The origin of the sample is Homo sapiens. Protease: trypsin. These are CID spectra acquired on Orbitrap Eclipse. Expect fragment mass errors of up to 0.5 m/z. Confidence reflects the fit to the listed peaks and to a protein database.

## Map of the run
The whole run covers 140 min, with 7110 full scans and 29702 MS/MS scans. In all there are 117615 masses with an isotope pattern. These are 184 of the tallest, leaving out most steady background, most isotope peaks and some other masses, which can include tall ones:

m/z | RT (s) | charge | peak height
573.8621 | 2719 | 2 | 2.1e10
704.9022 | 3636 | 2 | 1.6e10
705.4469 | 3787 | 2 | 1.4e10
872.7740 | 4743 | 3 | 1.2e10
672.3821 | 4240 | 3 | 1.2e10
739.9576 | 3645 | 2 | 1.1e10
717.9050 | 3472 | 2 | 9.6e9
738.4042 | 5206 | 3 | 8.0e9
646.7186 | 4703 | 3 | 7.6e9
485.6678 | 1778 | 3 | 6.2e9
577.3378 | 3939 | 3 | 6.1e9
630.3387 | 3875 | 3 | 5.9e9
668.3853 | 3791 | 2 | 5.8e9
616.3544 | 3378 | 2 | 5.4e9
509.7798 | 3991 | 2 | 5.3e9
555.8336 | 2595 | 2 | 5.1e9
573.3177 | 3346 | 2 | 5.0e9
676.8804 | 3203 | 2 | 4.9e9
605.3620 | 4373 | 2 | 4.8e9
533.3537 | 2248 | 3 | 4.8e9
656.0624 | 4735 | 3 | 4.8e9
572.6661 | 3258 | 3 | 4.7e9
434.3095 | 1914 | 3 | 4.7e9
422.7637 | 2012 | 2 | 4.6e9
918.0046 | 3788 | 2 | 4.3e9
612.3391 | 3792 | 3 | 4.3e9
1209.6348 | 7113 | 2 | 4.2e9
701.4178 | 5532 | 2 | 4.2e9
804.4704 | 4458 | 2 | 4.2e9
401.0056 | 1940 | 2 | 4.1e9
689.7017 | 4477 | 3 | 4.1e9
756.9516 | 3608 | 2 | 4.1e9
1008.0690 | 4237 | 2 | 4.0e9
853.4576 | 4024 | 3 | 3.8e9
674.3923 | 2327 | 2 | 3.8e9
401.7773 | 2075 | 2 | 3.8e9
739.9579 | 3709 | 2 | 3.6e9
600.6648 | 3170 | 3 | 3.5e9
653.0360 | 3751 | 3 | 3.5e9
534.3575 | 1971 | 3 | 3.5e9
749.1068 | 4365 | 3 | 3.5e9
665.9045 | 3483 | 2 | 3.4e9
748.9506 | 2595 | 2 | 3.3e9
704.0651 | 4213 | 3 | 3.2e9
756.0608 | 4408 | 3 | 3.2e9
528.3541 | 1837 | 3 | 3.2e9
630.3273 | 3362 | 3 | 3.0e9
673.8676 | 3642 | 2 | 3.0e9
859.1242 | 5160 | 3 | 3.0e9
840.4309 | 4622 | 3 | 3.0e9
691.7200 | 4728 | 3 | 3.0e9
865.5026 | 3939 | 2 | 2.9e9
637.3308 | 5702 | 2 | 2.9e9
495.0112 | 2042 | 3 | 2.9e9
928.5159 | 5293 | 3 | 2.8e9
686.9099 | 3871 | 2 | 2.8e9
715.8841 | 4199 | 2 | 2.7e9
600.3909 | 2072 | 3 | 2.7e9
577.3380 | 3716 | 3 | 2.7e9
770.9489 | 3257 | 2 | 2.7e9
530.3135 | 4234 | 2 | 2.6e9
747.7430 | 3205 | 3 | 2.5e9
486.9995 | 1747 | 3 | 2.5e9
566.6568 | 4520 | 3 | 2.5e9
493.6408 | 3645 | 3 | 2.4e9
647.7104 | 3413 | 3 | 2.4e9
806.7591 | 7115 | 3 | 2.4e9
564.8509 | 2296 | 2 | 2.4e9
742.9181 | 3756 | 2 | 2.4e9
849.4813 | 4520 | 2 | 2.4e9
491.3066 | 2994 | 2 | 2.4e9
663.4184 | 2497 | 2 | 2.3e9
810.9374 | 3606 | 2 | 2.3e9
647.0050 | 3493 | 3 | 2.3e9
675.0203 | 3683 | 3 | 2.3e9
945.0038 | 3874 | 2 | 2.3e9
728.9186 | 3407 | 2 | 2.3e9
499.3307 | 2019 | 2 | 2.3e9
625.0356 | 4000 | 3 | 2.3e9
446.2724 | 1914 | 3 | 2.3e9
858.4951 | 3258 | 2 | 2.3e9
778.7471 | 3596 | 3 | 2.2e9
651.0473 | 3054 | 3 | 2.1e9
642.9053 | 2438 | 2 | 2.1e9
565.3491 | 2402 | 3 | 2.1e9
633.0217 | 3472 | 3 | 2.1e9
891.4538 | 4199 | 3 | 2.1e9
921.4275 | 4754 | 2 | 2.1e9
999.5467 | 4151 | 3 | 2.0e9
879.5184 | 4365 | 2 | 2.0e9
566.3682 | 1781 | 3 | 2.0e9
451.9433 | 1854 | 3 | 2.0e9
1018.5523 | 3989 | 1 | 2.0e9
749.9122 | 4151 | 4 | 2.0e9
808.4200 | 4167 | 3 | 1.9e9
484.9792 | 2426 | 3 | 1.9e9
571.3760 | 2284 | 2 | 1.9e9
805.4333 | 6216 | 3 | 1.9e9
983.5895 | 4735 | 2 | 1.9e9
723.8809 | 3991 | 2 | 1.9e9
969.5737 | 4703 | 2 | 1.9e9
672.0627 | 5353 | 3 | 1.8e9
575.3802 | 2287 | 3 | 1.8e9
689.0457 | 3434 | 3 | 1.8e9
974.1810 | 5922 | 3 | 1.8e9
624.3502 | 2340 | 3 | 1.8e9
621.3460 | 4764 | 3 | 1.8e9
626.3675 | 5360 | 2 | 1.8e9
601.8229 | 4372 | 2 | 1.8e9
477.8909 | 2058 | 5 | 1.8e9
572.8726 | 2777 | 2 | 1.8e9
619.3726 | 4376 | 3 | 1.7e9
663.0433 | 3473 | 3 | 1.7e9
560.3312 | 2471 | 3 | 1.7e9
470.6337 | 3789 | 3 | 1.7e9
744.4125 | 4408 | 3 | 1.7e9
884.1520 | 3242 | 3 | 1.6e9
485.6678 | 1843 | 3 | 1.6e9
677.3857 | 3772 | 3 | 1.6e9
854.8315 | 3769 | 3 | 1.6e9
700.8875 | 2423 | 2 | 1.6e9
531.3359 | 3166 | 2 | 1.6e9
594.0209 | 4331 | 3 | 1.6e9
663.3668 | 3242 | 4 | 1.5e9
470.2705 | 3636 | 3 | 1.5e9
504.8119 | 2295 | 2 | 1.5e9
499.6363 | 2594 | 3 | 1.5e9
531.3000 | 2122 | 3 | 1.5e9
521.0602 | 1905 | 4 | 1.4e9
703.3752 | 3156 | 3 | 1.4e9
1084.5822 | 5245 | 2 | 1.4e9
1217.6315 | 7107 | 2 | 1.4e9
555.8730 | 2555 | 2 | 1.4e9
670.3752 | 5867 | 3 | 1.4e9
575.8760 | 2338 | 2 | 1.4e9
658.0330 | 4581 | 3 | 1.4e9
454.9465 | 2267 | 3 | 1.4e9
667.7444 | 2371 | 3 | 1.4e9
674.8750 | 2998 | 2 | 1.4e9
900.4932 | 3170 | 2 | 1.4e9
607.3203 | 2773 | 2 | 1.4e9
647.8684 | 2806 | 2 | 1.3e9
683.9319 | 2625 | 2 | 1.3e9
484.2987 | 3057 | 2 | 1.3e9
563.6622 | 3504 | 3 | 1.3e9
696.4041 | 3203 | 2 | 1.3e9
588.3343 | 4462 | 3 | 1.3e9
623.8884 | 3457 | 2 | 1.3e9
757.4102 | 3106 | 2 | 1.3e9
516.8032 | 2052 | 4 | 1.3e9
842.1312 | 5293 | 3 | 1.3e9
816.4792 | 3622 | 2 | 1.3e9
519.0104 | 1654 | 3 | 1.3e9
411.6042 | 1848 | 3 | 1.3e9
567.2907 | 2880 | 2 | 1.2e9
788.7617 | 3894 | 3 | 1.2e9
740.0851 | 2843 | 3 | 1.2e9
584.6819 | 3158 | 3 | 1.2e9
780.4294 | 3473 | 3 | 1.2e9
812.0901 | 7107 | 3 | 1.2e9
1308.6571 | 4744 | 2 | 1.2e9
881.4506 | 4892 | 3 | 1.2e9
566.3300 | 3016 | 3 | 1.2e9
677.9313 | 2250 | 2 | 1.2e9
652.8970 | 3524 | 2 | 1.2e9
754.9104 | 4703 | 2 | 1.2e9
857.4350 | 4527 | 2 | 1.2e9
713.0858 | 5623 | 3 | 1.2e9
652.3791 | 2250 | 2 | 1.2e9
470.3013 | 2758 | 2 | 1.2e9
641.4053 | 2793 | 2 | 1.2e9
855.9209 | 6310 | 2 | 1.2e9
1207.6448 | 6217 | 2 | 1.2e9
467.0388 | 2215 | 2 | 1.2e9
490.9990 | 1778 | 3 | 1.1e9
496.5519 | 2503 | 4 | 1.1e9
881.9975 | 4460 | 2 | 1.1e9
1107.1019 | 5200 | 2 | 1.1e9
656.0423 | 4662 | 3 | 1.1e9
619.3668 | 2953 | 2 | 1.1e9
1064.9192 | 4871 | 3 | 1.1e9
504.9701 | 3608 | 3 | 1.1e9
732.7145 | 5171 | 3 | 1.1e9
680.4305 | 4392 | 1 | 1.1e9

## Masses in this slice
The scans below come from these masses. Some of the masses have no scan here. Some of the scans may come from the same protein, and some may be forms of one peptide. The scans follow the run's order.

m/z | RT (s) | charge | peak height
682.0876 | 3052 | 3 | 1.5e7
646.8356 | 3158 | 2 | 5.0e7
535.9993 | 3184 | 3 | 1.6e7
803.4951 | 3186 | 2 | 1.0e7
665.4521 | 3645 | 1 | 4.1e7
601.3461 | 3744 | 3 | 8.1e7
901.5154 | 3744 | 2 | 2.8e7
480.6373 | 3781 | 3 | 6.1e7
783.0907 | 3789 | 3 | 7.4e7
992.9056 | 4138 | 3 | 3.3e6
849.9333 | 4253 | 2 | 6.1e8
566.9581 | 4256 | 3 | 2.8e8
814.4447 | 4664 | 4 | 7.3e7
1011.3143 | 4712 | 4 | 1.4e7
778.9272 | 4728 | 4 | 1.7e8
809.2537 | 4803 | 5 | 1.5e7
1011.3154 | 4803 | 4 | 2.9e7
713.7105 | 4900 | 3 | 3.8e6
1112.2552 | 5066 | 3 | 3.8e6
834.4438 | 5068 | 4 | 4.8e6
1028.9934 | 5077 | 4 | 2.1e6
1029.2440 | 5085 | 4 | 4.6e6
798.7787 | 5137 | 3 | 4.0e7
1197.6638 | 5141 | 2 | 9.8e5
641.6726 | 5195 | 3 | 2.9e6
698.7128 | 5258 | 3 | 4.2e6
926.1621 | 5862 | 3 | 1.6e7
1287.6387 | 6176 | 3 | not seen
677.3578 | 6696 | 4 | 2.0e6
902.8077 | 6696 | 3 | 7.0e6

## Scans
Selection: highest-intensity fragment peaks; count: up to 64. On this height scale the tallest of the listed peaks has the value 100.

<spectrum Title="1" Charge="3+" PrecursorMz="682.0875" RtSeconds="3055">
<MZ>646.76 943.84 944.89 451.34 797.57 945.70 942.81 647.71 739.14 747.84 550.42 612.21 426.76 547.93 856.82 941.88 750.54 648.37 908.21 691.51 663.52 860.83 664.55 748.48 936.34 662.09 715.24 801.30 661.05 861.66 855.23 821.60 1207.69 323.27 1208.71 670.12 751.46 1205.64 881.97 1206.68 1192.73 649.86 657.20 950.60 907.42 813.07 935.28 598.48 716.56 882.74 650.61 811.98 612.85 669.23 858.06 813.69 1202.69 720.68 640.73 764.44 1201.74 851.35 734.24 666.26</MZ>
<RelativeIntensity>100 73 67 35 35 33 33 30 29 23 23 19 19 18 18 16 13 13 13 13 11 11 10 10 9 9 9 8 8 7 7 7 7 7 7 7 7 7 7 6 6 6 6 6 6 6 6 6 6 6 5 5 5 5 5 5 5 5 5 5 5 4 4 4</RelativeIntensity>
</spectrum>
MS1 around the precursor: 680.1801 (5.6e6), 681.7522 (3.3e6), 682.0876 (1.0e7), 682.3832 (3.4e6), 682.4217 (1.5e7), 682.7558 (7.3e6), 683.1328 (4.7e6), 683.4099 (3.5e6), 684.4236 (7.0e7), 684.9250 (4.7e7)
Fragment matches: y1 +K[TMTpro] at 451.34, y2 +V at 550.42, y3 +L at 663.52, y4 +S at 750.54, y5 +A at 821.60, y6 +E at 950.60, y8 +IE at 1192.73, b2++ +[TMTpro]-K[TMTpro]D at 426.76, b4++ +IE at 547.93, b5++ +E at 612.21, b6++ +A at 648.37, b7++ +S at 691.51, b8++ +L at 747.84, b9++ +V at 797.57, b8-H2O++ at 739.14, y4 isotope at 751.46
Best match: [TMTpro]-K[TMTpro]DIEEASLVK[TMTpro]
Certainty: confident, 99%

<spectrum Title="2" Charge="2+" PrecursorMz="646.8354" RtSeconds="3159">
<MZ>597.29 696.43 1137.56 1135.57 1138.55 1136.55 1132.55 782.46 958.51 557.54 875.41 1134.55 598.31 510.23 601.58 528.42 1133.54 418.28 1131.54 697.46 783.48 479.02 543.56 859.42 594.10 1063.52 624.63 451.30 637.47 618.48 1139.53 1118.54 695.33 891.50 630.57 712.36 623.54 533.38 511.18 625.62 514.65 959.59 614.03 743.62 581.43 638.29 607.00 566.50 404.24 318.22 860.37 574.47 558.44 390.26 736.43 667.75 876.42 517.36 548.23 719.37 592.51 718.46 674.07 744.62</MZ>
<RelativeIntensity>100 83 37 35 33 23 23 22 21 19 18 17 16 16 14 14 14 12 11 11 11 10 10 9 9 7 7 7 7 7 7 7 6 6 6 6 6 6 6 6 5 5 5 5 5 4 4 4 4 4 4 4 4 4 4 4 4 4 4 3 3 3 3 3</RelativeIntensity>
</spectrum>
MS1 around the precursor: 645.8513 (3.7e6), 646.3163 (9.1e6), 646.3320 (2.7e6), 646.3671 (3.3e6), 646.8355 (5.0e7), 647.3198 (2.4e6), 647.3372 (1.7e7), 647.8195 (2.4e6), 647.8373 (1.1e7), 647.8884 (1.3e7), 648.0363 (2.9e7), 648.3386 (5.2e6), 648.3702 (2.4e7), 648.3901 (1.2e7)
Fragment matches: y4 at 597.29, y5 +D at 712.36, y6 +Y at 875.41, b1 +[TMTpro]-L at 418.28, b2 +Y at 581.43, b3 +D at 696.43, b4 +Y at 859.42, b5 +V at 958.51, b6 +C[Carbamidomethyl] at 1118.54, y5-NH3 at 695.33, a1 at 390.26, y4 isotope at 598.31, b3 isotope at 697.46, b4 isotope at 860.37, y6 isotope at 876.42, b5 isotope at 959.59
Best match: [TMTpro]-LYDYVC[Carbamidomethyl]R
Certainty: confident, 98%

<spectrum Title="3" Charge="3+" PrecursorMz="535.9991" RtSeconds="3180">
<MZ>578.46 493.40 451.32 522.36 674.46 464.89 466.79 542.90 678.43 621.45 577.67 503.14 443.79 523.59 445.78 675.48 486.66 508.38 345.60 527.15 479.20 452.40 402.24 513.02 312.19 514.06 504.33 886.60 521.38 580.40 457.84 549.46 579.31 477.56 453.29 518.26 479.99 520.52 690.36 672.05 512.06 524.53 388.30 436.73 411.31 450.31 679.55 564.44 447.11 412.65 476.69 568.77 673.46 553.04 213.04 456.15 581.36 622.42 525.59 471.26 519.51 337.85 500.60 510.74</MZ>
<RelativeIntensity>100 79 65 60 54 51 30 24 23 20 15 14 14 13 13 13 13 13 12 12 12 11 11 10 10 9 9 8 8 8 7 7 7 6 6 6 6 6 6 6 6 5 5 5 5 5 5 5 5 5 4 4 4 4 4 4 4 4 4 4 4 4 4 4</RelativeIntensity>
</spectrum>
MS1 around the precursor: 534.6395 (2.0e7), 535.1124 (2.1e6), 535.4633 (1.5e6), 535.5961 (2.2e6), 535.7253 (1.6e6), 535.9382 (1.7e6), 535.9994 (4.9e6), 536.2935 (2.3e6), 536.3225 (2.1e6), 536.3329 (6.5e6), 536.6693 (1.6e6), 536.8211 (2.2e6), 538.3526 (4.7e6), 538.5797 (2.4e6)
Fragment matches: y1 +K[TMTpro] at 451.32, y2 +A at 522.36, y3 +V at 621.45, y6++ +PDV at 466.79, b4 at 674.46, b6 +PD at 886.60, b6++ at 443.79, b7++ +V at 493.40, b8++ +V at 542.90, b9++ +A at 578.46, y1 isotope at 452.40, y3 isotope at 622.42, b4 isotope at 675.48
Best match: [TMTpro]-GQALPDVVAK[TMTpro]
Certainty: confident, 99%

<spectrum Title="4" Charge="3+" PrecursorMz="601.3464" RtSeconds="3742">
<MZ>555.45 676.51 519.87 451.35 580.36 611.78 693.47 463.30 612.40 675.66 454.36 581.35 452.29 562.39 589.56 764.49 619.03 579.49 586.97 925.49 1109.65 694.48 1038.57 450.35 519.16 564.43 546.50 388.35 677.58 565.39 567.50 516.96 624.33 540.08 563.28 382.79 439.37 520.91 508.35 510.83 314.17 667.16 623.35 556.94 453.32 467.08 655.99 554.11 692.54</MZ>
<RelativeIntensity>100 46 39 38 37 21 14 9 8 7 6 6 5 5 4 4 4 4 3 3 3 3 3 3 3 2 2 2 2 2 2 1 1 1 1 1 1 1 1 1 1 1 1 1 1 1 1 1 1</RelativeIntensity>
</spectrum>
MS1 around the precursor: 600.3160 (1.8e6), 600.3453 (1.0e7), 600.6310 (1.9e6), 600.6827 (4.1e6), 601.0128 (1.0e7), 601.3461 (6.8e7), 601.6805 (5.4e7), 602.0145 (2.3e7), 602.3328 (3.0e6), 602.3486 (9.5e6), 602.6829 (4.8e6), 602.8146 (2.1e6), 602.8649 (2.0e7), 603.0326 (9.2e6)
Fragment matches: y1 +K[TMTpro] at 451.35, y2 +E at 580.36, y3 +L at 693.47, y4 +A at 764.49, b6 at 925.49, b6++ at 463.30, b7 +L at 1038.57, b7++ at 519.87, b8 +A at 1109.65, b8++ at 555.45, b9++ +L at 611.78, b10++ +E at 676.51, y2-H2O at 562.39, b6-H2O++ at 454.36, b8-H2O++ at 546.50, y1 isotope at 452.29, y2-H2O isotope at 563.28, y2 isotope at 581.35, y3 isotope at 694.48
Best match: [TMTpro]-TSMETALALEK[TMTpro]
Certainty: confident, 99%

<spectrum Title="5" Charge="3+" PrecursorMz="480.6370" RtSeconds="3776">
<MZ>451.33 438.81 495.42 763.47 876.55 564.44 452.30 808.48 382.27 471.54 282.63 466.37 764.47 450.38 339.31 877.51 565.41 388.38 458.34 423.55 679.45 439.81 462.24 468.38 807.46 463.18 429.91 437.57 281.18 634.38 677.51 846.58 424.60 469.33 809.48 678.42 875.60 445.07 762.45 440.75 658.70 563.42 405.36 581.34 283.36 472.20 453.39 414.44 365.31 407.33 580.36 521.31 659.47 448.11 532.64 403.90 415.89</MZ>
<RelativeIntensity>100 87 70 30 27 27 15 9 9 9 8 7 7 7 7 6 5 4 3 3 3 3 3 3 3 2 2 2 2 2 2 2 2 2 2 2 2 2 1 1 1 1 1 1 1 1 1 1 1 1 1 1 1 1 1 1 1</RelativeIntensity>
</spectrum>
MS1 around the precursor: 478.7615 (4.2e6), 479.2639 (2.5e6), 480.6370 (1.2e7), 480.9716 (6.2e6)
Fragment matches: y1 +K[TMTpro] at 451.33, y2 +L at 564.44, y3++ +L at 339.31, b3 +[TMTpro]-SEL at 634.38, b4 +E at 763.47, b4++ at 382.27, b5 +L at 876.55, b5++ at 438.81, b6++ +L at 495.42, b5-H2O++ at 429.91, y1 isotope at 452.30, y2 isotope at 565.41, b4 isotope at 764.47, b5 isotope at 877.51
Best match: [TMTpro]-SELELLK[TMTpro]
Certainty: likely, 65%
Not ruled out: [TMTpro]-LTDEIIK[TMTpro] (unlikely, 10%)
More than one peptide fits the precursor and some of the fragments.

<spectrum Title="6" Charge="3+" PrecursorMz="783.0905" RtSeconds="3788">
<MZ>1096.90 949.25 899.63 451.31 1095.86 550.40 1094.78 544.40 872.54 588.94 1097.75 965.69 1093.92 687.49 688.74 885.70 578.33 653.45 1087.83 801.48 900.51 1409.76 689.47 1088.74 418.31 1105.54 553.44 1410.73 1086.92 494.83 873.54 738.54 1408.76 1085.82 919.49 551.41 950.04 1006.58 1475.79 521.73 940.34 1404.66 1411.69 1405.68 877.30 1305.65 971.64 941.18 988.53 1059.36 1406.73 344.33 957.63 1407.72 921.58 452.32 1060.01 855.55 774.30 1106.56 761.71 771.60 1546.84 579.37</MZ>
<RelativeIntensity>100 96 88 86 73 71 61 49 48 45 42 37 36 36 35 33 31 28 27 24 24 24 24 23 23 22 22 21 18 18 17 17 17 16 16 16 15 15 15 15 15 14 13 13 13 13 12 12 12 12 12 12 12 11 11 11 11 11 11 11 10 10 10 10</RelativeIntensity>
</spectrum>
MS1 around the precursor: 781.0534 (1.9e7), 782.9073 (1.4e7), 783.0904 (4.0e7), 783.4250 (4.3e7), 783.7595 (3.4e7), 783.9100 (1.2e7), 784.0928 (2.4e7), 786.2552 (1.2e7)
Fragment matches: y1 +K[TMTpro] at 451.31, y2 +V at 550.40, y3 +H at 687.49, y3++ at 344.33, y4 +N at 801.48, y5 +A at 872.54, y6 +V at 971.64, y14++ at 885.70, y15++ +C[Carbamidomethyl] at 965.69, b1 +[TMTpro]-I at 418.31, b2 +C[Carbamidomethyl] at 578.33, b5 +PDE at 919.49, b6 +S at 1006.58, b7 +V at 1105.54, b7++ at 553.44, b8++ +A at 588.94, b9 +E at 1305.65, b9++ at 653.45, b10++ +A at 688.74, b11 +V at 1475.79, b11++ at 738.54, b12 +A at 1546.84, b14++ +NH at 899.63, b15++ +V at 949.25, y5-NH3 at 855.55, b6-H2O at 988.53, y1 isotope at 452.32, y2 isotope at 551.41, b2 isotope at 579.37, y5 isotope at 873.54, b7 isotope at 1106.56
Best match: [TMTpro]-IC[Carbamidomethyl]PDESVAEAVANHVK[TMTpro]
Certainty: confident, 99%

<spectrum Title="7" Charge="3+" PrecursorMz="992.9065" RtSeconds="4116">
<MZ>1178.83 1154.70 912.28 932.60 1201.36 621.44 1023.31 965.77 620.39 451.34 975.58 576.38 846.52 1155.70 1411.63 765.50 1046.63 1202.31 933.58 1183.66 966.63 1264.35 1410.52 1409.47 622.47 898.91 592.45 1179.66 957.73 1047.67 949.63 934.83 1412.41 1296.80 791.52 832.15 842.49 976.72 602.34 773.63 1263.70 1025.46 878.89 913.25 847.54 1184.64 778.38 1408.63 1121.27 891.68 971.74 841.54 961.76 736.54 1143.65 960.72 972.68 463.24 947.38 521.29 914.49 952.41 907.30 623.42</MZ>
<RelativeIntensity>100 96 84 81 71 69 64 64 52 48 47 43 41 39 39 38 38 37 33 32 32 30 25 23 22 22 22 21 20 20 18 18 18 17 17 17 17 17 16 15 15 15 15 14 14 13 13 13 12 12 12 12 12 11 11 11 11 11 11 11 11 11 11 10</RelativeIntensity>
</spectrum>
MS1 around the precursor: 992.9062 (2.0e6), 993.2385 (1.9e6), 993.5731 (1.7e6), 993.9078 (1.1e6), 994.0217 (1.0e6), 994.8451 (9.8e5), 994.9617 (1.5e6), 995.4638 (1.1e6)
Fragment matches: y1 +K[TMTpro] at 451.34, y3 +GI at 621.44, y4 +D at 736.54, y6 +PV at 932.60, y7 +N at 1046.63, y8 +H at 1183.66, y8++ at 592.45, y9 +I at 1296.80, y14++ at 912.28, y20++ at 1201.36, b2 +[TMTpro]-GT at 463.24, b3 +L at 576.38, b6 +PPA at 841.54, b9 +ALE at 1154.70, b13++ at 791.52, b17++ at 1023.31, b19++ +PV at 1121.27, b20++ +D at 1178.83, b22++ +GI at 1263.70, y19-H2O++ at 1143.65, b14-H2O++ at 832.15, y3 isotope at 622.47, y6 isotope at 933.58, y7 isotope at 1047.67, b9 isotope at 1155.70, y8 isotope at 1184.64
Best match: [TMTpro]-GTLPPAALEPQTTVIHNPVDGIK[TMTpro]
Certainty: confident, 99%

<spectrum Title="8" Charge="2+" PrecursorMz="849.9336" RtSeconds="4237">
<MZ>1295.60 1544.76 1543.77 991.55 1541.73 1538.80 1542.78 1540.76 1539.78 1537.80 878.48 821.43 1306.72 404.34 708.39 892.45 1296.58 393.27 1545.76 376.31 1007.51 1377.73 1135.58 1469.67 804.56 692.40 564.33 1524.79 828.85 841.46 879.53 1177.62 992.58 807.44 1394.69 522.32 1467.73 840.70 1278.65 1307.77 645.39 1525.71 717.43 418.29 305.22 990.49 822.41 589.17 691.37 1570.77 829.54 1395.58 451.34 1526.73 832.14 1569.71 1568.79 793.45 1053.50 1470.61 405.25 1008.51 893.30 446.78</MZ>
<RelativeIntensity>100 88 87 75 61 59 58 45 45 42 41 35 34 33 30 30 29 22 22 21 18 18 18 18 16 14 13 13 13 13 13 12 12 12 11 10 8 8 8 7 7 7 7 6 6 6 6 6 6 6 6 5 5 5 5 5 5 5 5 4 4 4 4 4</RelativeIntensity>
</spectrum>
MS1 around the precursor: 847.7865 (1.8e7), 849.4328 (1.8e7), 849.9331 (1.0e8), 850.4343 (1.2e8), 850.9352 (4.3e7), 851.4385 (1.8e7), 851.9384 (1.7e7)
Fragment matches: y3 +AFR at 393.27, y4 +E at 522.32, y5 +W at 708.39, y6 +V at 807.44, y7 +A at 878.48, y8 +E at 1007.51, y9 +Q at 1135.58, y10 +C[Carbamidomethyl] at 1295.60, b1 +[TMTpro]-V at 404.34, b2 +C[Carbamidomethyl] at 564.33, b3 +Q at 692.40, b4 +E at 821.43, b5 +A at 892.45, b6 +V at 991.55, b7 +W at 1177.62, b8 +E at 1306.72, b9 +A at 1377.73, b10 +F at 1524.79, y2-NH3 at 305.22, y5-NH3 at 691.37, y8-NH3 at 990.49, b4-NH3 at 804.56, a1 at 376.31, a4 at 793.45, b1 isotope at 405.25, b4 isotope at 822.41, y7 isotope at 879.53, b5 isotope at 893.30, b6 isotope at 992.58, y8 isotope at 1008.51, y10 isotope at 1296.58, b8 isotope at 1307.77, b10 isotope at 1525.71
Best match: [TMTpro]-VC[Carbamidomethyl]QEAVWEAFR
Certainty: confident, 99%

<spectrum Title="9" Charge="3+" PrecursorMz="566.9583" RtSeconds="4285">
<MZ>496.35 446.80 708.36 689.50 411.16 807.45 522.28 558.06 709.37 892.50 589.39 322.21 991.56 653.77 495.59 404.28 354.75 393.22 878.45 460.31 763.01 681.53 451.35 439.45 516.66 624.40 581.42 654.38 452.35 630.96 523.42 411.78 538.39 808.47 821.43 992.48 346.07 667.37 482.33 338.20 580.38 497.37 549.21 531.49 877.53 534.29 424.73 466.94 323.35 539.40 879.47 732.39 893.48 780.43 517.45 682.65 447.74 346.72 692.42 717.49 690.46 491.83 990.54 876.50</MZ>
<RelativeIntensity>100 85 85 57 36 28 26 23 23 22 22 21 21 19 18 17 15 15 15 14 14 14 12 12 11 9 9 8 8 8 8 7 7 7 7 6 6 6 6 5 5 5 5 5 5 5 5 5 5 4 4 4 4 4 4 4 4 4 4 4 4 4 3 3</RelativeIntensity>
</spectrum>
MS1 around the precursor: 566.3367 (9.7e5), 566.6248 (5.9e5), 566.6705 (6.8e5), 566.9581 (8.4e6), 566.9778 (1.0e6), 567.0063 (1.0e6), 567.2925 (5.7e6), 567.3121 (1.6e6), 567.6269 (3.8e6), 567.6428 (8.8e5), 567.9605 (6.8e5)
The same neutral mass as scan 8, in a different charge state. Shared peaks include that scan's b4, b5, b6, y3, y4, y5, y6 and y7.
Fragment matches: y2 +FR at 322.21, y3 +A at 393.22, y4 +E at 522.28, y5 +W at 708.36, y5++ at 354.75, y6 +V at 807.45, y7 +A at 878.45, b3 +[TMTpro]-VC[Carbamidomethyl]Q at 692.42, b4 +E at 821.43, b4++ at 411.16, b5 +A at 892.50, b5++ at 446.80, b6 +V at 991.56, b6++ at 496.35, b7++ +W at 589.39, b8++ +E at 653.77, b9++ +A at 689.50, b10++ +F at 763.01, b1 or y6++ at 404.28, y4 isotope at 523.42, y5 isotope at 709.37, y6 isotope at 808.47, y7 isotope at 879.47, b5 isotope at 893.48, b6 isotope at 992.48
Best match: [TMTpro]-VC[Carbamidomethyl]QEAVWEAFR
Certainty: confident, 99%

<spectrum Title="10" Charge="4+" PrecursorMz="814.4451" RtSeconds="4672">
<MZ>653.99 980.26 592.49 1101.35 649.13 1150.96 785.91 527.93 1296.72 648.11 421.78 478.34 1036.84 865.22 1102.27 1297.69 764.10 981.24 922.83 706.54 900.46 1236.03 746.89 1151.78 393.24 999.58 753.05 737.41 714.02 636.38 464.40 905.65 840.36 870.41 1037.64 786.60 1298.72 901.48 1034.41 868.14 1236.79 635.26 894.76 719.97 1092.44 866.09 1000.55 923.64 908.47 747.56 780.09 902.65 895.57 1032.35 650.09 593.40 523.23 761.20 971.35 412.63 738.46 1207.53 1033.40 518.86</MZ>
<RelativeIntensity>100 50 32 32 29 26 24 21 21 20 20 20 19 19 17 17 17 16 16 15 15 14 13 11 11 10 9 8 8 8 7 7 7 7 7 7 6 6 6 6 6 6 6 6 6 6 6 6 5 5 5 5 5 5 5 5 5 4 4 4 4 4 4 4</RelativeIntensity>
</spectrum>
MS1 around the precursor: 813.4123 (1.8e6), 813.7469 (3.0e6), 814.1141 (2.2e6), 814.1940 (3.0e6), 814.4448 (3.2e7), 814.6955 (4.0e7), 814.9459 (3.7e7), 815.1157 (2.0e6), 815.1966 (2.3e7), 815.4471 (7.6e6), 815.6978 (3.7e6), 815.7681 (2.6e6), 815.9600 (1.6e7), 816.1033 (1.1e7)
Fragment matches: y4 at 523.23, y5 +I at 636.38, y6 +T at 737.41, y7 +Y at 900.46, y8 +V at 999.58, y12++ at 865.22, y13++ +D at 922.83, y15++ +LD at 1036.84, y16++ +E at 1101.35, y17++ +V at 1150.96, y19++ +GL at 1236.03, b4++ at 393.24, b5++ +G at 421.78, b6++ +L at 478.34, b7++ +V at 527.93, b8++ +E at 592.49, b10++ +LD at 706.54, b11++ +D at 764.10, b15+++ at 753.05, b16+++ +V at 785.91, y11++ or b9++ at 649.13, y14+++ or b12+++ at 653.99, y14++ or b12++ at 980.26, y11 or b9 at 1296.72, y6 isotope at 738.46, y7 isotope at 901.48, y8 isotope at 1000.55
Best match: [TMTpro]-VEN[Deamidated]HGLVELDDK[TMTpro]PTVVYTISNFR
Certainty: probable, 95%

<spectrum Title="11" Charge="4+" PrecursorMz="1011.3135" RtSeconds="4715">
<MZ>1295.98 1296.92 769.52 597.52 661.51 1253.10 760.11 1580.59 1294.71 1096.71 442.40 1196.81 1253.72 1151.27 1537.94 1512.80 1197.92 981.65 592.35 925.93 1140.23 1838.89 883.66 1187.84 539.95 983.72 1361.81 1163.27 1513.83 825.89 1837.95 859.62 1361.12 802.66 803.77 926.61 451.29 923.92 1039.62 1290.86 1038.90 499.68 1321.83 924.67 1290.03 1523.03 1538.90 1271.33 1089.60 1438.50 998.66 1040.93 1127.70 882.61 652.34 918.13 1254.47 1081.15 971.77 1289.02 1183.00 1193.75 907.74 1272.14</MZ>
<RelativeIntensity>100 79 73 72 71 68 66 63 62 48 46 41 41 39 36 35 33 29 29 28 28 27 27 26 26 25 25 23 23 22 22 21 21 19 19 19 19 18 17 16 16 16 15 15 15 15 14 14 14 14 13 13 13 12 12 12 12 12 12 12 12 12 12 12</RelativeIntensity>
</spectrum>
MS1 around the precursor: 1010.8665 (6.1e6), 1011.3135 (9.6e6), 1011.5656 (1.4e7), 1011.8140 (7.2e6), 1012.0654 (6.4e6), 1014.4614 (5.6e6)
Fragment matches: y1 +K[TMTpro] at 451.29, y2 +K[TMTpro] at 883.66, y2++ at 442.40, y3 +D at 998.66, y4 +E at 1127.70, y8 at 1537.94, y8++ at 769.52, y10++ +LL at 882.61, y12++ +DS at 983.72, y13++ +D at 1040.93, y15++ +ED at 1163.27, y18++ +PWL at 1361.12, y20+++ +SK[TMTpro] at 1081.15, y22+++ +PL at 1151.27, b3 +[TMTpro]-SAE at 592.35, b5 +PL at 802.66, b7 +SK[TMTpro] at 1321.83, b7++ at 661.51, b10++ +PWL at 859.62, b11++ +E at 923.92, b13++ +DD at 1038.90, b14++ +D at 1096.71, b15++ +S at 1140.23, b16++ +L at 1196.81, b17++ +L at 1253.10, b22++ at 1523.03, b23++ +D at 1580.59, y14-H2O++ at 1089.60, b16-H2O++ at 1187.84, b12++ or y3-NH3 at 981.65, y8 isotope at 1538.90
Best match: [TMTpro]-SAEPLSK[TMTpro]PWLEDDDSLLPAEIEDK[TMTpro]K[TMTpro]
Certainty: confident, 99%

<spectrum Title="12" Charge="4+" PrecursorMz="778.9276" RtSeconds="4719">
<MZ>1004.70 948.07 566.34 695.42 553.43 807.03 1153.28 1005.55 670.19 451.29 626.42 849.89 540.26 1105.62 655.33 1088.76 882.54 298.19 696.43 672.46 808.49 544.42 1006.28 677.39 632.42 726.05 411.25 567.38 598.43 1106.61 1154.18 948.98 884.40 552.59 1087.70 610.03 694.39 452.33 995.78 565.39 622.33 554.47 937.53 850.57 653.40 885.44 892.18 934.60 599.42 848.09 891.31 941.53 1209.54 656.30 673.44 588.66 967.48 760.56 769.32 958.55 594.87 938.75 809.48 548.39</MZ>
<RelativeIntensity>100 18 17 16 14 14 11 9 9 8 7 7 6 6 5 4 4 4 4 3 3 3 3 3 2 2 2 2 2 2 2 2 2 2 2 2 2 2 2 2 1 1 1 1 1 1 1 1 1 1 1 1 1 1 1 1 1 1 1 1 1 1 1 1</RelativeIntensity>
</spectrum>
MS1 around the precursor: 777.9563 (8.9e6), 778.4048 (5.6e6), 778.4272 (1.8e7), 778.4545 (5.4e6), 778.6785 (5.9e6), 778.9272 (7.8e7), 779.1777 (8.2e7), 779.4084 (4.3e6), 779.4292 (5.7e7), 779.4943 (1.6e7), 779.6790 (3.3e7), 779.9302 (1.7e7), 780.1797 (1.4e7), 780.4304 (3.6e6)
Fragment matches: y1 +K[TMTpro] at 451.29, y2 +D at 566.34, y3 +E at 695.42, y4 +I at 808.49, y7 +PAE at 1105.62, y7++ at 553.43, b11++ at 948.07, b12++ +L at 1004.70, b14++ +PA at 1088.76, b15++ +E at 1153.28, y3-H2O at 677.39, y1 isotope at 452.33, y2 isotope at 567.38, y3 isotope at 696.43, y4 isotope at 809.48, y7 isotope at 1106.61
Best match: [TMTpro]-SK[TMTpro]PWLEDDDSLLPAEIEDK[TMTpro]
Certainty: confident, 99%

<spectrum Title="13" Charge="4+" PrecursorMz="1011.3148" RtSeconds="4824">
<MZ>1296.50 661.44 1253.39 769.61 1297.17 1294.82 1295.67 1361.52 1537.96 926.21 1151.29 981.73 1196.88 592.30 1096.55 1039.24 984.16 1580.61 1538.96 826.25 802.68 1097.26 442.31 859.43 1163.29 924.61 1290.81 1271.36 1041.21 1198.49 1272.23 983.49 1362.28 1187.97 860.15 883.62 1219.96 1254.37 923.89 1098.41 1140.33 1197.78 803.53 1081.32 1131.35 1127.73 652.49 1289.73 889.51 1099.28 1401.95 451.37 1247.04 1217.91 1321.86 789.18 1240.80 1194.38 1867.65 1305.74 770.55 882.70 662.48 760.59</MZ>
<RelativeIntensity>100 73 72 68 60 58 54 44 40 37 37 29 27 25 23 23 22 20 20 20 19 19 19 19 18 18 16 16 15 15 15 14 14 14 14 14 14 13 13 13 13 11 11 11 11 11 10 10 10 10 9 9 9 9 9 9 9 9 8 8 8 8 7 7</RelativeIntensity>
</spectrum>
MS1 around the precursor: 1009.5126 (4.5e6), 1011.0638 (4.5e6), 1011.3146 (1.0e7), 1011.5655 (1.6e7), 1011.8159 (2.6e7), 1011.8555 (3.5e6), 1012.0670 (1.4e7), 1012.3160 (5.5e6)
Same precursor as scan 11, but 2 min later. Shared peaks include that scan's y8++, y10++, y12++, y13++, y15++, y18++, y20+++ and y22+++.
Fragment matches: y1 +K[TMTpro] at 451.37, y2 +K[TMTpro] at 883.62, y2++ at 442.31, y4 +ED at 1127.73, y5 +I at 1240.80, y8 +PAE at 1537.96, y8++ at 769.61, y9++ +L at 826.25, y10++ +L at 882.70, y11++ +S at 926.21, y12++ +D at 983.49, y13++ +D at 1041.21, y15++ +ED at 1163.29, y16++ +L at 1219.96, y18++ +PW at 1361.52, y20+++ +SK[TMTpro] at 1081.32, y22+++ +PL at 1151.29, y23+++ +E at 1194.38, y24+++ +A at 1217.91, b3 +[TMTpro]-SAE at 592.30, b5 +PL at 802.68, b6 +S at 889.51, b7 +K[TMTpro] at 1321.86, b7++ at 661.44, b10++ +PWL at 859.43, b13++ +EDD at 1039.24, b14++ +D at 1096.55, b15++ +S at 1140.33, b16++ +L at 1196.88, b17++ +L at 1253.39, b23++ at 1580.61, y8-H2O++ at 760.59, b15-H2O++ at 1131.35, b12++ or y3-NH3 at 981.73, b20++ or b8-NH3 at 1401.95, b5 isotope at 803.53, y8 isotope at 1538.96
Best match: [TMTpro]-SAEPLSK[TMTpro]PWLEDDDSLLPAEIEDK[TMTpro]K[TMTpro]
Certainty: confident, 99%

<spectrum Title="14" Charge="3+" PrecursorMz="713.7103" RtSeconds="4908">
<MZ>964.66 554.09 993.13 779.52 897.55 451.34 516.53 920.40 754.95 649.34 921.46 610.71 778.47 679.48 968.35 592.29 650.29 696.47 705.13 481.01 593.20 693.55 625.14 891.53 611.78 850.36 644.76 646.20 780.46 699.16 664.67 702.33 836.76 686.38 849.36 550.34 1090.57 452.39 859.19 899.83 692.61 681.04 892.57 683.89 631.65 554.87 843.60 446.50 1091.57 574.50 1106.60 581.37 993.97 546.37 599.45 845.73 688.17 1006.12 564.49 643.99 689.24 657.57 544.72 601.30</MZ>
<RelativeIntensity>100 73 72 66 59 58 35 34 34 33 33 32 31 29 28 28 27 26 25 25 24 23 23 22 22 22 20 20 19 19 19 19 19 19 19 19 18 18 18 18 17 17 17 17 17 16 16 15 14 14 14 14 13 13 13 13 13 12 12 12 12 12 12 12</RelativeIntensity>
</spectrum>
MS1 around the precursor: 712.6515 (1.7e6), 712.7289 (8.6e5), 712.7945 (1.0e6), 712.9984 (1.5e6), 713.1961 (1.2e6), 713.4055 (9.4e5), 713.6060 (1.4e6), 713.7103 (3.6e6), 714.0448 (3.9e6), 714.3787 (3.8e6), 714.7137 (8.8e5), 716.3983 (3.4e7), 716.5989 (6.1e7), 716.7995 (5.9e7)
Fragment matches: y5 at 592.29, y6 +G at 649.34, y8 +EA at 849.36, y9 +A at 920.40, y11 +GL at 1090.57, y12++ +A at 581.37, b4 at 778.47, b5 +I at 891.53, b8 +SAG at 1106.60, b9++ +L at 610.71, y7-H2O at 702.33, y11 isotope at 1091.57
Best match: [TMTpro]-SVTWISAGLAEAGHLEGH
Certainty: confident, 99%

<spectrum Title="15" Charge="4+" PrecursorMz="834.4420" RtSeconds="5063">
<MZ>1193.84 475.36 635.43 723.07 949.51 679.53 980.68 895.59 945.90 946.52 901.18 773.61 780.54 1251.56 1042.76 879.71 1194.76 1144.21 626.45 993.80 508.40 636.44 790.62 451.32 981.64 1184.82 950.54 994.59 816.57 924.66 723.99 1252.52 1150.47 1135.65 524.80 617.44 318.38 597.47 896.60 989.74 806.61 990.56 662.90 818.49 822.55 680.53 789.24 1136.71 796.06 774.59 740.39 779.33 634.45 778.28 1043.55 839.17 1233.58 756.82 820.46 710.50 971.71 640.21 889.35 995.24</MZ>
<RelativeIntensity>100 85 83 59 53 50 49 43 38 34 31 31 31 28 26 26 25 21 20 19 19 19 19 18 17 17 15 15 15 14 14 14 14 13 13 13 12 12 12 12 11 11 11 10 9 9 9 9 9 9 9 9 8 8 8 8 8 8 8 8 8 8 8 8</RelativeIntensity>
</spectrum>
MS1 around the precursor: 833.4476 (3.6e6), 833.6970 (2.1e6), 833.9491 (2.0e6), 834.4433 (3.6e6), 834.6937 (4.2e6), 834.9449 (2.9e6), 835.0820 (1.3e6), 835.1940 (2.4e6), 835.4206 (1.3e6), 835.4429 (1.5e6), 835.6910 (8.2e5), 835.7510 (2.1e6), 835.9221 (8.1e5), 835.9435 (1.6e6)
Fragment matches: y1 +K[TMTpro] at 451.32, y3 +PS at 635.43, y3++ at 318.38, y6 +PGC[Carbamidomethyl] at 949.51, y6++ at 475.36, y7++ +V at 524.80, y10++ +PVL at 679.53, y11++ +S at 723.07, y12++ +T at 773.61, y14++ +VL at 879.71, y18++ at 1042.76, b7 at 1150.47, b8 +T at 1251.56, b13++ at 839.17, b14++ +L at 895.59, b15++ +T at 945.90, b16++ +S at 989.74, b19++ +PVL at 1144.21, b20++ +V at 1193.84, b16-H2O++ at 980.68, b20-H2O++ at 1184.82, y3 isotope at 636.44, y6 isotope at 950.54, b8 isotope at 1252.52
Best match: [TMTpro]-ADTQDEWTPGTAVLTSPVLVPGC[Carbamidomethyl]PSK[TMTpro]
Certainty: probable, 90%

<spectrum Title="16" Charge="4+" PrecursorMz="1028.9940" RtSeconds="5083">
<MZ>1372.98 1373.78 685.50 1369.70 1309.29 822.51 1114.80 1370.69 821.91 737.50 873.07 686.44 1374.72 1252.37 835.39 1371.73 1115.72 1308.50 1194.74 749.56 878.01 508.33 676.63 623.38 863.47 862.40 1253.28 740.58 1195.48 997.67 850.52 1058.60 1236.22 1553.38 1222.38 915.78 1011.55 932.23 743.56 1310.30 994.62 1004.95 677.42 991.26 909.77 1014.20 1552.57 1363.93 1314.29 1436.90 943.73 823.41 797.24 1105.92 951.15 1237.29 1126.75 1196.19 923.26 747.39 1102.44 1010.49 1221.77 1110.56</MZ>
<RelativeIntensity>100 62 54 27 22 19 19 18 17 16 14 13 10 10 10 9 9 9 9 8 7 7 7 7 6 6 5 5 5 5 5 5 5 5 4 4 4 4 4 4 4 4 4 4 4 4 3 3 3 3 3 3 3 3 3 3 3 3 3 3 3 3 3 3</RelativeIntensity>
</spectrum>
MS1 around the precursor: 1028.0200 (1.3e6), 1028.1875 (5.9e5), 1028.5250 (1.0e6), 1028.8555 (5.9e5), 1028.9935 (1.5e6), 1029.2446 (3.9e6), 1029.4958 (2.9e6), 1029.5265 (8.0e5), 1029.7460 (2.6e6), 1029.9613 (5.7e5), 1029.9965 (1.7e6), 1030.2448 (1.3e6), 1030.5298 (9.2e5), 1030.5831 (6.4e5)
Fragment matches: y2 +GK[TMTpro] at 508.33, y3 +D at 623.38, y4 +N at 737.50, y5 +L at 850.52, y6 +C[Carbamidomethyl] at 1010.49, y9 +PDF at 1369.70, y9++ at 685.50, y10++ +Q at 749.56, y12++ +DL at 863.47, y18++ at 1236.22, y19++ +R at 1314.29, b11++ at 821.91, b16++ at 1114.80, b17++ +C[Carbamidomethyl] at 1194.74, b18++ +D at 1252.37, b19++ +L at 1308.50, b20++ +Q at 1372.98, y9 isotope at 1370.69
Best match: [TMTpro]-C[Carbamidomethyl]FPGYLSVEERPC[Carbamidomethyl]QSLC[Carbamidomethyl]DLQPDFC[Carbamidomethyl]LNDGK[TMTpro]
Certainty: probable, 90%

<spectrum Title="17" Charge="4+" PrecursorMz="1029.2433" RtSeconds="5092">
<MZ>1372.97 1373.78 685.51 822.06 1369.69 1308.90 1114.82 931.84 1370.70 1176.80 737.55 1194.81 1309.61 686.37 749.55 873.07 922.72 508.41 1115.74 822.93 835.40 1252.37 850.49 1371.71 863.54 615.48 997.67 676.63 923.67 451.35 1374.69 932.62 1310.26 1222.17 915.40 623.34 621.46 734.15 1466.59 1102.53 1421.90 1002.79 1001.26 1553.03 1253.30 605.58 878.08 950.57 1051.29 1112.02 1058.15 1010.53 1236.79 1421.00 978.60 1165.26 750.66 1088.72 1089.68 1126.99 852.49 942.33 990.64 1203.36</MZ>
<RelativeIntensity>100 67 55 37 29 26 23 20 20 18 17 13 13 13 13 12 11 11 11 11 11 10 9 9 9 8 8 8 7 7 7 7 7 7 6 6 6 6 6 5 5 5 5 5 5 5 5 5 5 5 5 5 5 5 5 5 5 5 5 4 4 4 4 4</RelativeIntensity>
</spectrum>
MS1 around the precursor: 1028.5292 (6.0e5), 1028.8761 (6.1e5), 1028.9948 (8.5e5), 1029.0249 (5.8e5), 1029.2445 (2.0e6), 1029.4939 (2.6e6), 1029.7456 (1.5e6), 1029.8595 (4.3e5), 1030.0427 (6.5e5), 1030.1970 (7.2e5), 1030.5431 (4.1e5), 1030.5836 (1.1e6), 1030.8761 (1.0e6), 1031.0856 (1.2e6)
Fragment matches: y1 +K[TMTpro] at 451.35, y2 +G at 508.41, y3 +D at 623.34, y4 +N at 737.55, y5 +L at 850.49, y6 +C[Carbamidomethyl] at 1010.53, y9 +PDF at 1369.69, y9++ at 685.51, y10++ +Q at 749.55, y12++ +DL at 863.54, b11++ at 822.06, b13++ +PC[Carbamidomethyl] at 950.57, b15++ +QS at 1058.15, b16++ +L at 1114.82, b17++ +C[Carbamidomethyl] at 1194.81, b18++ +D at 1252.37, b19++ +L at 1308.90, b20++ +Q at 1372.97, y9 isotope at 1370.70
Best match: [TMTpro]-C[Carbamidomethyl]FPGYLSVEERPC[Carbamidomethyl]QSLC[Carbamidomethyl]DLQPDFC[Carbamidomethyl]LNDGK[TMTpro] with an M+1 precursor
Certainty: confident, 98%

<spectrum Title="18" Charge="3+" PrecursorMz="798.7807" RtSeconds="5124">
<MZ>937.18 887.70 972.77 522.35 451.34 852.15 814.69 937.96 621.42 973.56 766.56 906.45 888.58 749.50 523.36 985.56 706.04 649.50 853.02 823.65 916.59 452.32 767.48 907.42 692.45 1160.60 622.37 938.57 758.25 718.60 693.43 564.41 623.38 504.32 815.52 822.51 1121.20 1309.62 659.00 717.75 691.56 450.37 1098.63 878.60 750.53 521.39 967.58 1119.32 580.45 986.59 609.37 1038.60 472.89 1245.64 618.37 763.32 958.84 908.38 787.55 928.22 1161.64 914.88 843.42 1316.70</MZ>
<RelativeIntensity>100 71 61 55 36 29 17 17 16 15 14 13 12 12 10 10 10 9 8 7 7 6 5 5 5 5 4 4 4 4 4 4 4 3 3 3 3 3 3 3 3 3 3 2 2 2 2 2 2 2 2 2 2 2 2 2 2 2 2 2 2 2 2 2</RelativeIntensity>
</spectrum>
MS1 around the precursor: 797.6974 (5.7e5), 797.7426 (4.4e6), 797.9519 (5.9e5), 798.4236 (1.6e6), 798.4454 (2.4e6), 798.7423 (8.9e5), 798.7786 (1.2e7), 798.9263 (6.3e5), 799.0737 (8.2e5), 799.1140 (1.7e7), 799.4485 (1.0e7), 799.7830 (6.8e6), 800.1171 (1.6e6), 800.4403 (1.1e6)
Fragment matches: y1 +K[TMTpro] at 451.34, y2 +A at 522.35, y3 +V at 621.42, y4 +A at 692.45, y5 +G at 749.50, b5 at 906.45, b8 +PEI at 1245.64, b9 +A at 1316.70, b9++ at 659.00, b13++ at 852.15, b14++ +A at 887.70, b15++ +V at 937.18, b16++ +A at 972.77, y2-H2O at 504.32, b6-H2O at 985.56, b12-H2O++ at 814.69, y1 isotope at 452.32, y2 isotope at 523.36, y3 isotope at 622.37, y5 isotope at 750.53, b5 isotope at 907.42
Best match: [TMTpro]-DLNC[Carbamidomethyl]VPEIADTLGAVAK[TMTpro]
Certainty: confident, 98%

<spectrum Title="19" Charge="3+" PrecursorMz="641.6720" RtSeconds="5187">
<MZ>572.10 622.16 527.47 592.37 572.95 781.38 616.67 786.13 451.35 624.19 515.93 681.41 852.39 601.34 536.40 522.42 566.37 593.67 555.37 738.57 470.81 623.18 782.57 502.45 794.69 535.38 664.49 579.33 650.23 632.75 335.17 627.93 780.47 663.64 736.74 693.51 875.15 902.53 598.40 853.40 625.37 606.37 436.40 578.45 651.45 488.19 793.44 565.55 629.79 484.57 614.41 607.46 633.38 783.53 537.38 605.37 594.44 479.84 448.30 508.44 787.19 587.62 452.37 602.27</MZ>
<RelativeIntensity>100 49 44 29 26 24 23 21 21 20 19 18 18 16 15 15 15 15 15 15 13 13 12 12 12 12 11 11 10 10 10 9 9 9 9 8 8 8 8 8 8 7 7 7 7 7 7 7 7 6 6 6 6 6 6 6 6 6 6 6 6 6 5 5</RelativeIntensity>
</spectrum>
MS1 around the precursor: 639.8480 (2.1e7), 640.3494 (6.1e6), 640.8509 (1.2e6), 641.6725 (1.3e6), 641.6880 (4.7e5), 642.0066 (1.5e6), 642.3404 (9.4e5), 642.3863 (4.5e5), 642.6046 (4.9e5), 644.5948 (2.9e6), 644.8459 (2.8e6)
Fragment matches: y2 +C[Carbamidomethyl]R at 335.17, y3 +L at 448.30, y4 +S at 535.38, y5 +D at 650.23, y6 +M at 781.38, y7 +A at 852.39, b7++ at 479.84, b8++ +L at 536.40, b9++ +A at 572.10, b12++ +MDS at 738.57, b14++ +LC[Carbamidomethyl] at 875.15, b13-H2O++ at 786.13, y6 isotope at 782.57, y7 isotope at 853.40
Best match: [TMTpro]-LGPEVASLAMDSLC[Carbamidomethyl]R
Certainty: confident, 99%

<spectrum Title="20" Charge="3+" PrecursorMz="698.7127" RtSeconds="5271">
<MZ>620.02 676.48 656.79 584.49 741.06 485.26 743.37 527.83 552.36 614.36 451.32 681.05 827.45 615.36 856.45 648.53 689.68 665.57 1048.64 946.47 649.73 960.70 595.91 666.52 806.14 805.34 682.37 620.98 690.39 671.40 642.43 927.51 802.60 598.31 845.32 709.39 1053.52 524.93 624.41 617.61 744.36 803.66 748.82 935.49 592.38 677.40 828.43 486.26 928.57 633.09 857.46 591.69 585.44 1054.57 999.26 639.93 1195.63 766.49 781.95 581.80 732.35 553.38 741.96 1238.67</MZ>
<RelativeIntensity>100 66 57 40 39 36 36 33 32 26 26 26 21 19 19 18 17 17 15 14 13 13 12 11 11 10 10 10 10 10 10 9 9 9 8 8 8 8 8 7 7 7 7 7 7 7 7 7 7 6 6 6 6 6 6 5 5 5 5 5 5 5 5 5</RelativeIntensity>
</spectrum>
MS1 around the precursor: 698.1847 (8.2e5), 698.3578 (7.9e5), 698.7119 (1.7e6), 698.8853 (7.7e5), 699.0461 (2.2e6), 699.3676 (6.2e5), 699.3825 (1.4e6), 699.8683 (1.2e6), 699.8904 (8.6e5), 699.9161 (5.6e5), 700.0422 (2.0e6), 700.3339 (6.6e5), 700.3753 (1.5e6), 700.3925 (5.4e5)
Fragment matches: y4 at 485.26, y5 +E at 614.36, y6 +E at 743.37, y7 +L at 856.45, y8 +A at 927.51, b4 at 827.45, b6 +QV at 1054.57, b6++ at 527.83, b7++ +L at 584.49, b8 +A at 1238.67, b8++ at 620.02, b9++ +L at 676.48, b10++ +E at 741.06, b11++ +E at 805.34, b14++ +PNV at 960.70, y4 isotope at 486.26, y6 isotope at 744.36, b4 isotope at 828.43, y7 isotope at 857.46, y8 isotope at 928.57
Best match: [TMTpro]-DM[Oxidation]LFQVLALEEPNVR
Certainty: probable, 90%

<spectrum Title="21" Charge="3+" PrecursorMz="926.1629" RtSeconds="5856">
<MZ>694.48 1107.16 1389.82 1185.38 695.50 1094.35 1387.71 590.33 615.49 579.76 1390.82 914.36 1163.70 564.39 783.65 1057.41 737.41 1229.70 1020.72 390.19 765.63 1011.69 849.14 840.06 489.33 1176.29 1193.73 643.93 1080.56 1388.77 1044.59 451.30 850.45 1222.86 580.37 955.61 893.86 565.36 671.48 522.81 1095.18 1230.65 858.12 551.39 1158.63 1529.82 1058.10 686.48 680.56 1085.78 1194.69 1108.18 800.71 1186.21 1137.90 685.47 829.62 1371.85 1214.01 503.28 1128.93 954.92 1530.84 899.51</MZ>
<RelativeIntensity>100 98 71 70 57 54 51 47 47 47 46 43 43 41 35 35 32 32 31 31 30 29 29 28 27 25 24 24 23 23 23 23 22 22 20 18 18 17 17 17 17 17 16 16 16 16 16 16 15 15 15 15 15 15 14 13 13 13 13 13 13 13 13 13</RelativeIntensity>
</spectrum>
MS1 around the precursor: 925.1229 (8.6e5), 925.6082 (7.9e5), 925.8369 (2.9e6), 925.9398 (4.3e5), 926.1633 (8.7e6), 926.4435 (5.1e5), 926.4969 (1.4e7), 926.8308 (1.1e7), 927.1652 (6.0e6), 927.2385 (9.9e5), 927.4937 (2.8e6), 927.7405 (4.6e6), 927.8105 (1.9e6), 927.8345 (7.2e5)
Fragment matches: y4 at 390.19, y5 +L at 503.28, y6 +S at 590.33, y7 +F at 737.41, y8 +I at 850.45, y10 +TE at 1080.56, y11 +I at 1193.73, y13 +PV at 1389.82, b2 +[TMTpro]-LA at 489.33, b7 at 1044.59, b9 +GG at 1158.63, b10 +A at 1229.70, b10++ at 615.49, b12 +GT at 1387.71, b12++ at 694.48, b15++ +PVI at 849.14, b16++ +T at 899.51, b18++ +EI at 1020.72, b19++ +F at 1094.35, b20++ +S at 1137.90, b22++ +LG at 1222.86, y15-H2O at 1529.82, y17-H2O++ at 829.62, y18-H2O++ at 858.12, b12-H2O++ at 685.47, b14-H2O++ at 783.65, b15-H2O++ at 840.06, b18-H2O++ at 1011.69, b21-H2O++ at 1185.38, y11 isotope at 1194.69, b10 isotope at 1230.65, b12 isotope at 1388.77, y13 isotope at 1390.82, y15-H2O isotope at 1530.84
Best match: [TMTpro]-LAPEEEAGGAGTPVITEIFSLGGTR
Certainty: confident, 99%

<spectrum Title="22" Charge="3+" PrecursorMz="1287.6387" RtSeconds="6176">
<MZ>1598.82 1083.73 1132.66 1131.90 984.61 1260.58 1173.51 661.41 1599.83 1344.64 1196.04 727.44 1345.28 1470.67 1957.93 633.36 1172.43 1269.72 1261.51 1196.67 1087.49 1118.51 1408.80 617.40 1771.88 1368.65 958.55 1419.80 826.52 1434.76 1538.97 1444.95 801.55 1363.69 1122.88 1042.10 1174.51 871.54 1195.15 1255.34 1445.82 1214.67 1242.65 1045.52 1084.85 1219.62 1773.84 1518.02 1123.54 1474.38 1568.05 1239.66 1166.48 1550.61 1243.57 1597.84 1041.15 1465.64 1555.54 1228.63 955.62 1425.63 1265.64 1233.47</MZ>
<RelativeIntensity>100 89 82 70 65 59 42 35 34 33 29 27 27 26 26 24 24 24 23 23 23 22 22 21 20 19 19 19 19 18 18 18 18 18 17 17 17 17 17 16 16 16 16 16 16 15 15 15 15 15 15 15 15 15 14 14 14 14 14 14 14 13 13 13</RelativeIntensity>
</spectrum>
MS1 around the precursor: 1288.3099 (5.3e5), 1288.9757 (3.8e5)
Fragment matches: y3 +FEK[TMTpro] at 727.44, y4 +V at 826.52, y5 +E at 955.62, y6 +Y at 1118.51, y7 +T at 1219.62, y9 +SQ at 1434.76, y15++ at 1083.73, y16++ +P at 1131.90, y17++ +Q at 1196.04, y20++ +SPL at 1344.64, y21++ +Q at 1408.80, y22++ +L at 1465.64, b6 at 1045.52, b7 +Q at 1173.51, b8 +S at 1260.58, b10 +PL at 1470.67, b11 +Q at 1598.82, b23++ at 1518.02, b24++ +V at 1568.05, y12-NH3 at 1773.84, b8-H2O at 1242.65, b7 isotope at 1174.51, b8 isotope at 1261.51, b11 isotope at 1599.83
Best match: [TMTpro]-GYEDYLQSPLQPLM[Oxidation]DNLESQTYEVFEK[TMTpro]
Certainty: confident, 99%

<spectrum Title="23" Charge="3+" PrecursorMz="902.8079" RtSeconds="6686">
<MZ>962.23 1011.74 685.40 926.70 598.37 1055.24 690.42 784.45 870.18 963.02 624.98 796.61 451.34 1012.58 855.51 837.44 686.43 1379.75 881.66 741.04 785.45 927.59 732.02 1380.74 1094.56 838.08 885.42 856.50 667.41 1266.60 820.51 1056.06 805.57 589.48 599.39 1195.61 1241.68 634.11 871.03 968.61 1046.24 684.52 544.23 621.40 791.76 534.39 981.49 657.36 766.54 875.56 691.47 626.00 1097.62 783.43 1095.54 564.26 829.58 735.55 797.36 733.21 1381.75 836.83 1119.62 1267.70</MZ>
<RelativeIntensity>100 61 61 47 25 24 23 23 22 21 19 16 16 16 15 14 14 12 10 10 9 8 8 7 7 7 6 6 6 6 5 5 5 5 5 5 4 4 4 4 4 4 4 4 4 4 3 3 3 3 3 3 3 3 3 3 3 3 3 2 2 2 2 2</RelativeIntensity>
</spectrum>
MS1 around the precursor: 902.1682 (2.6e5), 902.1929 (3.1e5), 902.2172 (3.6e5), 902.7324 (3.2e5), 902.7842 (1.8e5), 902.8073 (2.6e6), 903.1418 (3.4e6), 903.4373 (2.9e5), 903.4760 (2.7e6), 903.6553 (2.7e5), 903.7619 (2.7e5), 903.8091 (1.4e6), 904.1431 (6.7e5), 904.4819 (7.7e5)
Fragment matches: y1 +K[TMTpro] at 451.34, y2 +M[Oxidation] at 598.37, y3 +S at 685.40, y4 +V at 784.45, y5 +A at 855.51, y6 +L at 968.61, y7 +E at 1097.62, b6 at 981.49, b7 +L at 1094.56, b8 +T at 1195.61, b9 +A at 1266.60, b10 +I at 1379.75, b10++ at 690.42, b11++ +T at 741.04, b12++ +E at 805.57, b13++ +E at 870.18, b14++ +L at 926.70, b15++ +A at 962.23, b16++ +V at 1011.74, b17++ +S at 1055.24, y3-H2O at 667.41, y4-H2O at 766.54, y5-H2O at 837.44, b9-H2O++ at 624.98, b12-H2O++ at 796.61, y2 isotope at 599.39, y3 isotope at 686.43, y4 isotope at 785.45, y5 isotope at 856.50, b7 isotope at 1095.54, b9 isotope at 1267.70, b10 isotope at 1380.74
Best match: [TMTpro]-SEMEEALTAITEELAVSM[Oxidation]K[TMTpro]
Certainty: confident, 99%

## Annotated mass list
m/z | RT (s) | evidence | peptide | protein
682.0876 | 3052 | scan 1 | [TMTpro]-K[TMTpro]DIEEASLVK[TMTpro] | NEFM
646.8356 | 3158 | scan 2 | [TMTpro]-LYDYVC[Carbamidomethyl]R | SYNM
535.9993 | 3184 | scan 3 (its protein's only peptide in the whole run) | [TMTpro]-GQALPDVVAK[TMTpro] | ALDH1L1 (rests on one peptide)
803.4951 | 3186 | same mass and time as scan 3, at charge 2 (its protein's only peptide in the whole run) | [TMTpro]-GQALPDVVAK[TMTpro] | ALDH1L1 (rests on one peptide)
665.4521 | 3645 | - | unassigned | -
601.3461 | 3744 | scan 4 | [TMTpro]-TSMETALALEK[TMTpro] | FBXO22
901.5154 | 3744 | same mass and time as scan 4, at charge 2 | [TMTpro]-TSMETALALEK[TMTpro] | FBXO22
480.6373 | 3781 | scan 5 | [TMTpro]-SELELLK[TMTpro] (uncertain) | -
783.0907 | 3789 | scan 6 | [TMTpro]-IC[Carbamidomethyl]PDESVAEAVANHVK[TMTpro] | IMPG2
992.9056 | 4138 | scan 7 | [TMTpro]-GTLPPAALEPQTTVIHNPVDGIK[TMTpro] | CAMK2B
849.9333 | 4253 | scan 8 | [TMTpro]-VC[Carbamidomethyl]QEAVWEAFR | IMPG2
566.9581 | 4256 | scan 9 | [TMTpro]-VC[Carbamidomethyl]QEAVWEAFR | IMPG2
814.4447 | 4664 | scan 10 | [TMTpro]-VEN[Deamidated]HGLVELDDK[TMTpro]PTVVYTISNFR | IMPG2
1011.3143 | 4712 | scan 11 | [TMTpro]-SAEPLSK[TMTpro]PWLEDDDSLLPAEIEDK[TMTpro]K[TMTpro] | IMPG2
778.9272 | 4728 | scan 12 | [TMTpro]-SK[TMTpro]PWLEDDDSLLPAEIEDK[TMTpro] | IMPG2
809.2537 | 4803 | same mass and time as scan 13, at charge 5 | [TMTpro]-SAEPLSK[TMTpro]PWLEDDDSLLPAEIEDK[TMTpro]K[TMTpro] | IMPG2
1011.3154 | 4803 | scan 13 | [TMTpro]-SAEPLSK[TMTpro]PWLEDDDSLLPAEIEDK[TMTpro]K[TMTpro] | IMPG2
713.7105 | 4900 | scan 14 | [TMTpro]-SVTWISAGLAEAGHLEGH | FBXO22
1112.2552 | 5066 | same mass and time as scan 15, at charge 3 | [TMTpro]-ADTQDEWTPGTAVLTSPVLVPGC[Carbamidomethyl]PSK[TMTpro] | MBD1
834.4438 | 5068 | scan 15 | [TMTpro]-ADTQDEWTPGTAVLTSPVLVPGC[Carbamidomethyl]PSK[TMTpro] | MBD1
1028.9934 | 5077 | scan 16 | [TMTpro]-C[Carbamidomethyl]FPGYLSVEERPC[Carbamidomethyl]QSLC[Carbamidomethyl]DLQPDFC[Carbamidomethyl]LNDGK[TMTpro] | IMPG2
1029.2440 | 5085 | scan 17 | [TMTpro]-C[Carbamidomethyl]FPGYLSVEERPC[Carbamidomethyl]QSLC[Carbamidomethyl]DLQPDFC[Carbamidomethyl]LNDGK[TMTpro] with an M+1 precursor | IMPG2
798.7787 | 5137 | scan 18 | [TMTpro]-DLNC[Carbamidomethyl]VPEIADTLGAVAK[TMTpro] | PRMT5
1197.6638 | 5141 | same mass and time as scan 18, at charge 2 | [TMTpro]-DLNC[Carbamidomethyl]VPEIADTLGAVAK[TMTpro] | PRMT5
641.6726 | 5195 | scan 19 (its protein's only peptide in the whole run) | [TMTpro]-LGPEVASLAMDSLC[Carbamidomethyl]R | PPOX (rests on one peptide)
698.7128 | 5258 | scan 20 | [TMTpro]-DM[Oxidation]LFQVLALEEPNVR | SPR
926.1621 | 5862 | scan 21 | [TMTpro]-LAPEEEAGGAGTPVITEIFSLGGTR | MBD1
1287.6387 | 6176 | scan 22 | [TMTpro]-GYEDYLQSPLQPLM[Oxidation]DNLESQTYEVFEK[TMTpro] | PRMT5
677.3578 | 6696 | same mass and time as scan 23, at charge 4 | [TMTpro]-SEMEEALTAITEELAVSM[Oxidation]K[TMTpro] | NEFM
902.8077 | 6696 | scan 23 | [TMTpro]-SEMEEALTAITEELAVSM[Oxidation]K[TMTpro] | NEFM

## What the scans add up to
- Scans 1 and 23: 2 peptides of Neurofilament medium polypeptide (NEFM, P07197). These scans cover residues 208-217 and 467-485 of its 916 residues.
- Scans 4 and 14: 2 peptides of F-box only protein 22 (FBXO22, Q8NEZ5). These scans cover residues 65-82 and 127-137 of its 403 residues.
- Scans 6, 8, 9, 10, 11, 12, 13, 16 and 17: 6 peptides of Interphotoreceptor matrix proteoglycan 2 (IMPG2, Q9BZV3). These scans cover residues 91-106, 112-122, 333-355, 624-648 and 1038-1066 of its 1241 residues.
- Scans 15 and 21: 2 peptides of Methyl-CpG-binding domain protein 1 (MBD1, Q9UIS9). These scans cover residues 503-528 and 559-583 of its 605 residues.
- Scans 18 and 22: 2 peptides of Protein arginine N-methyltransferase 5 (PRMT5, O14744). These scans cover residues 19-35 and 303-329 of its 637 residues.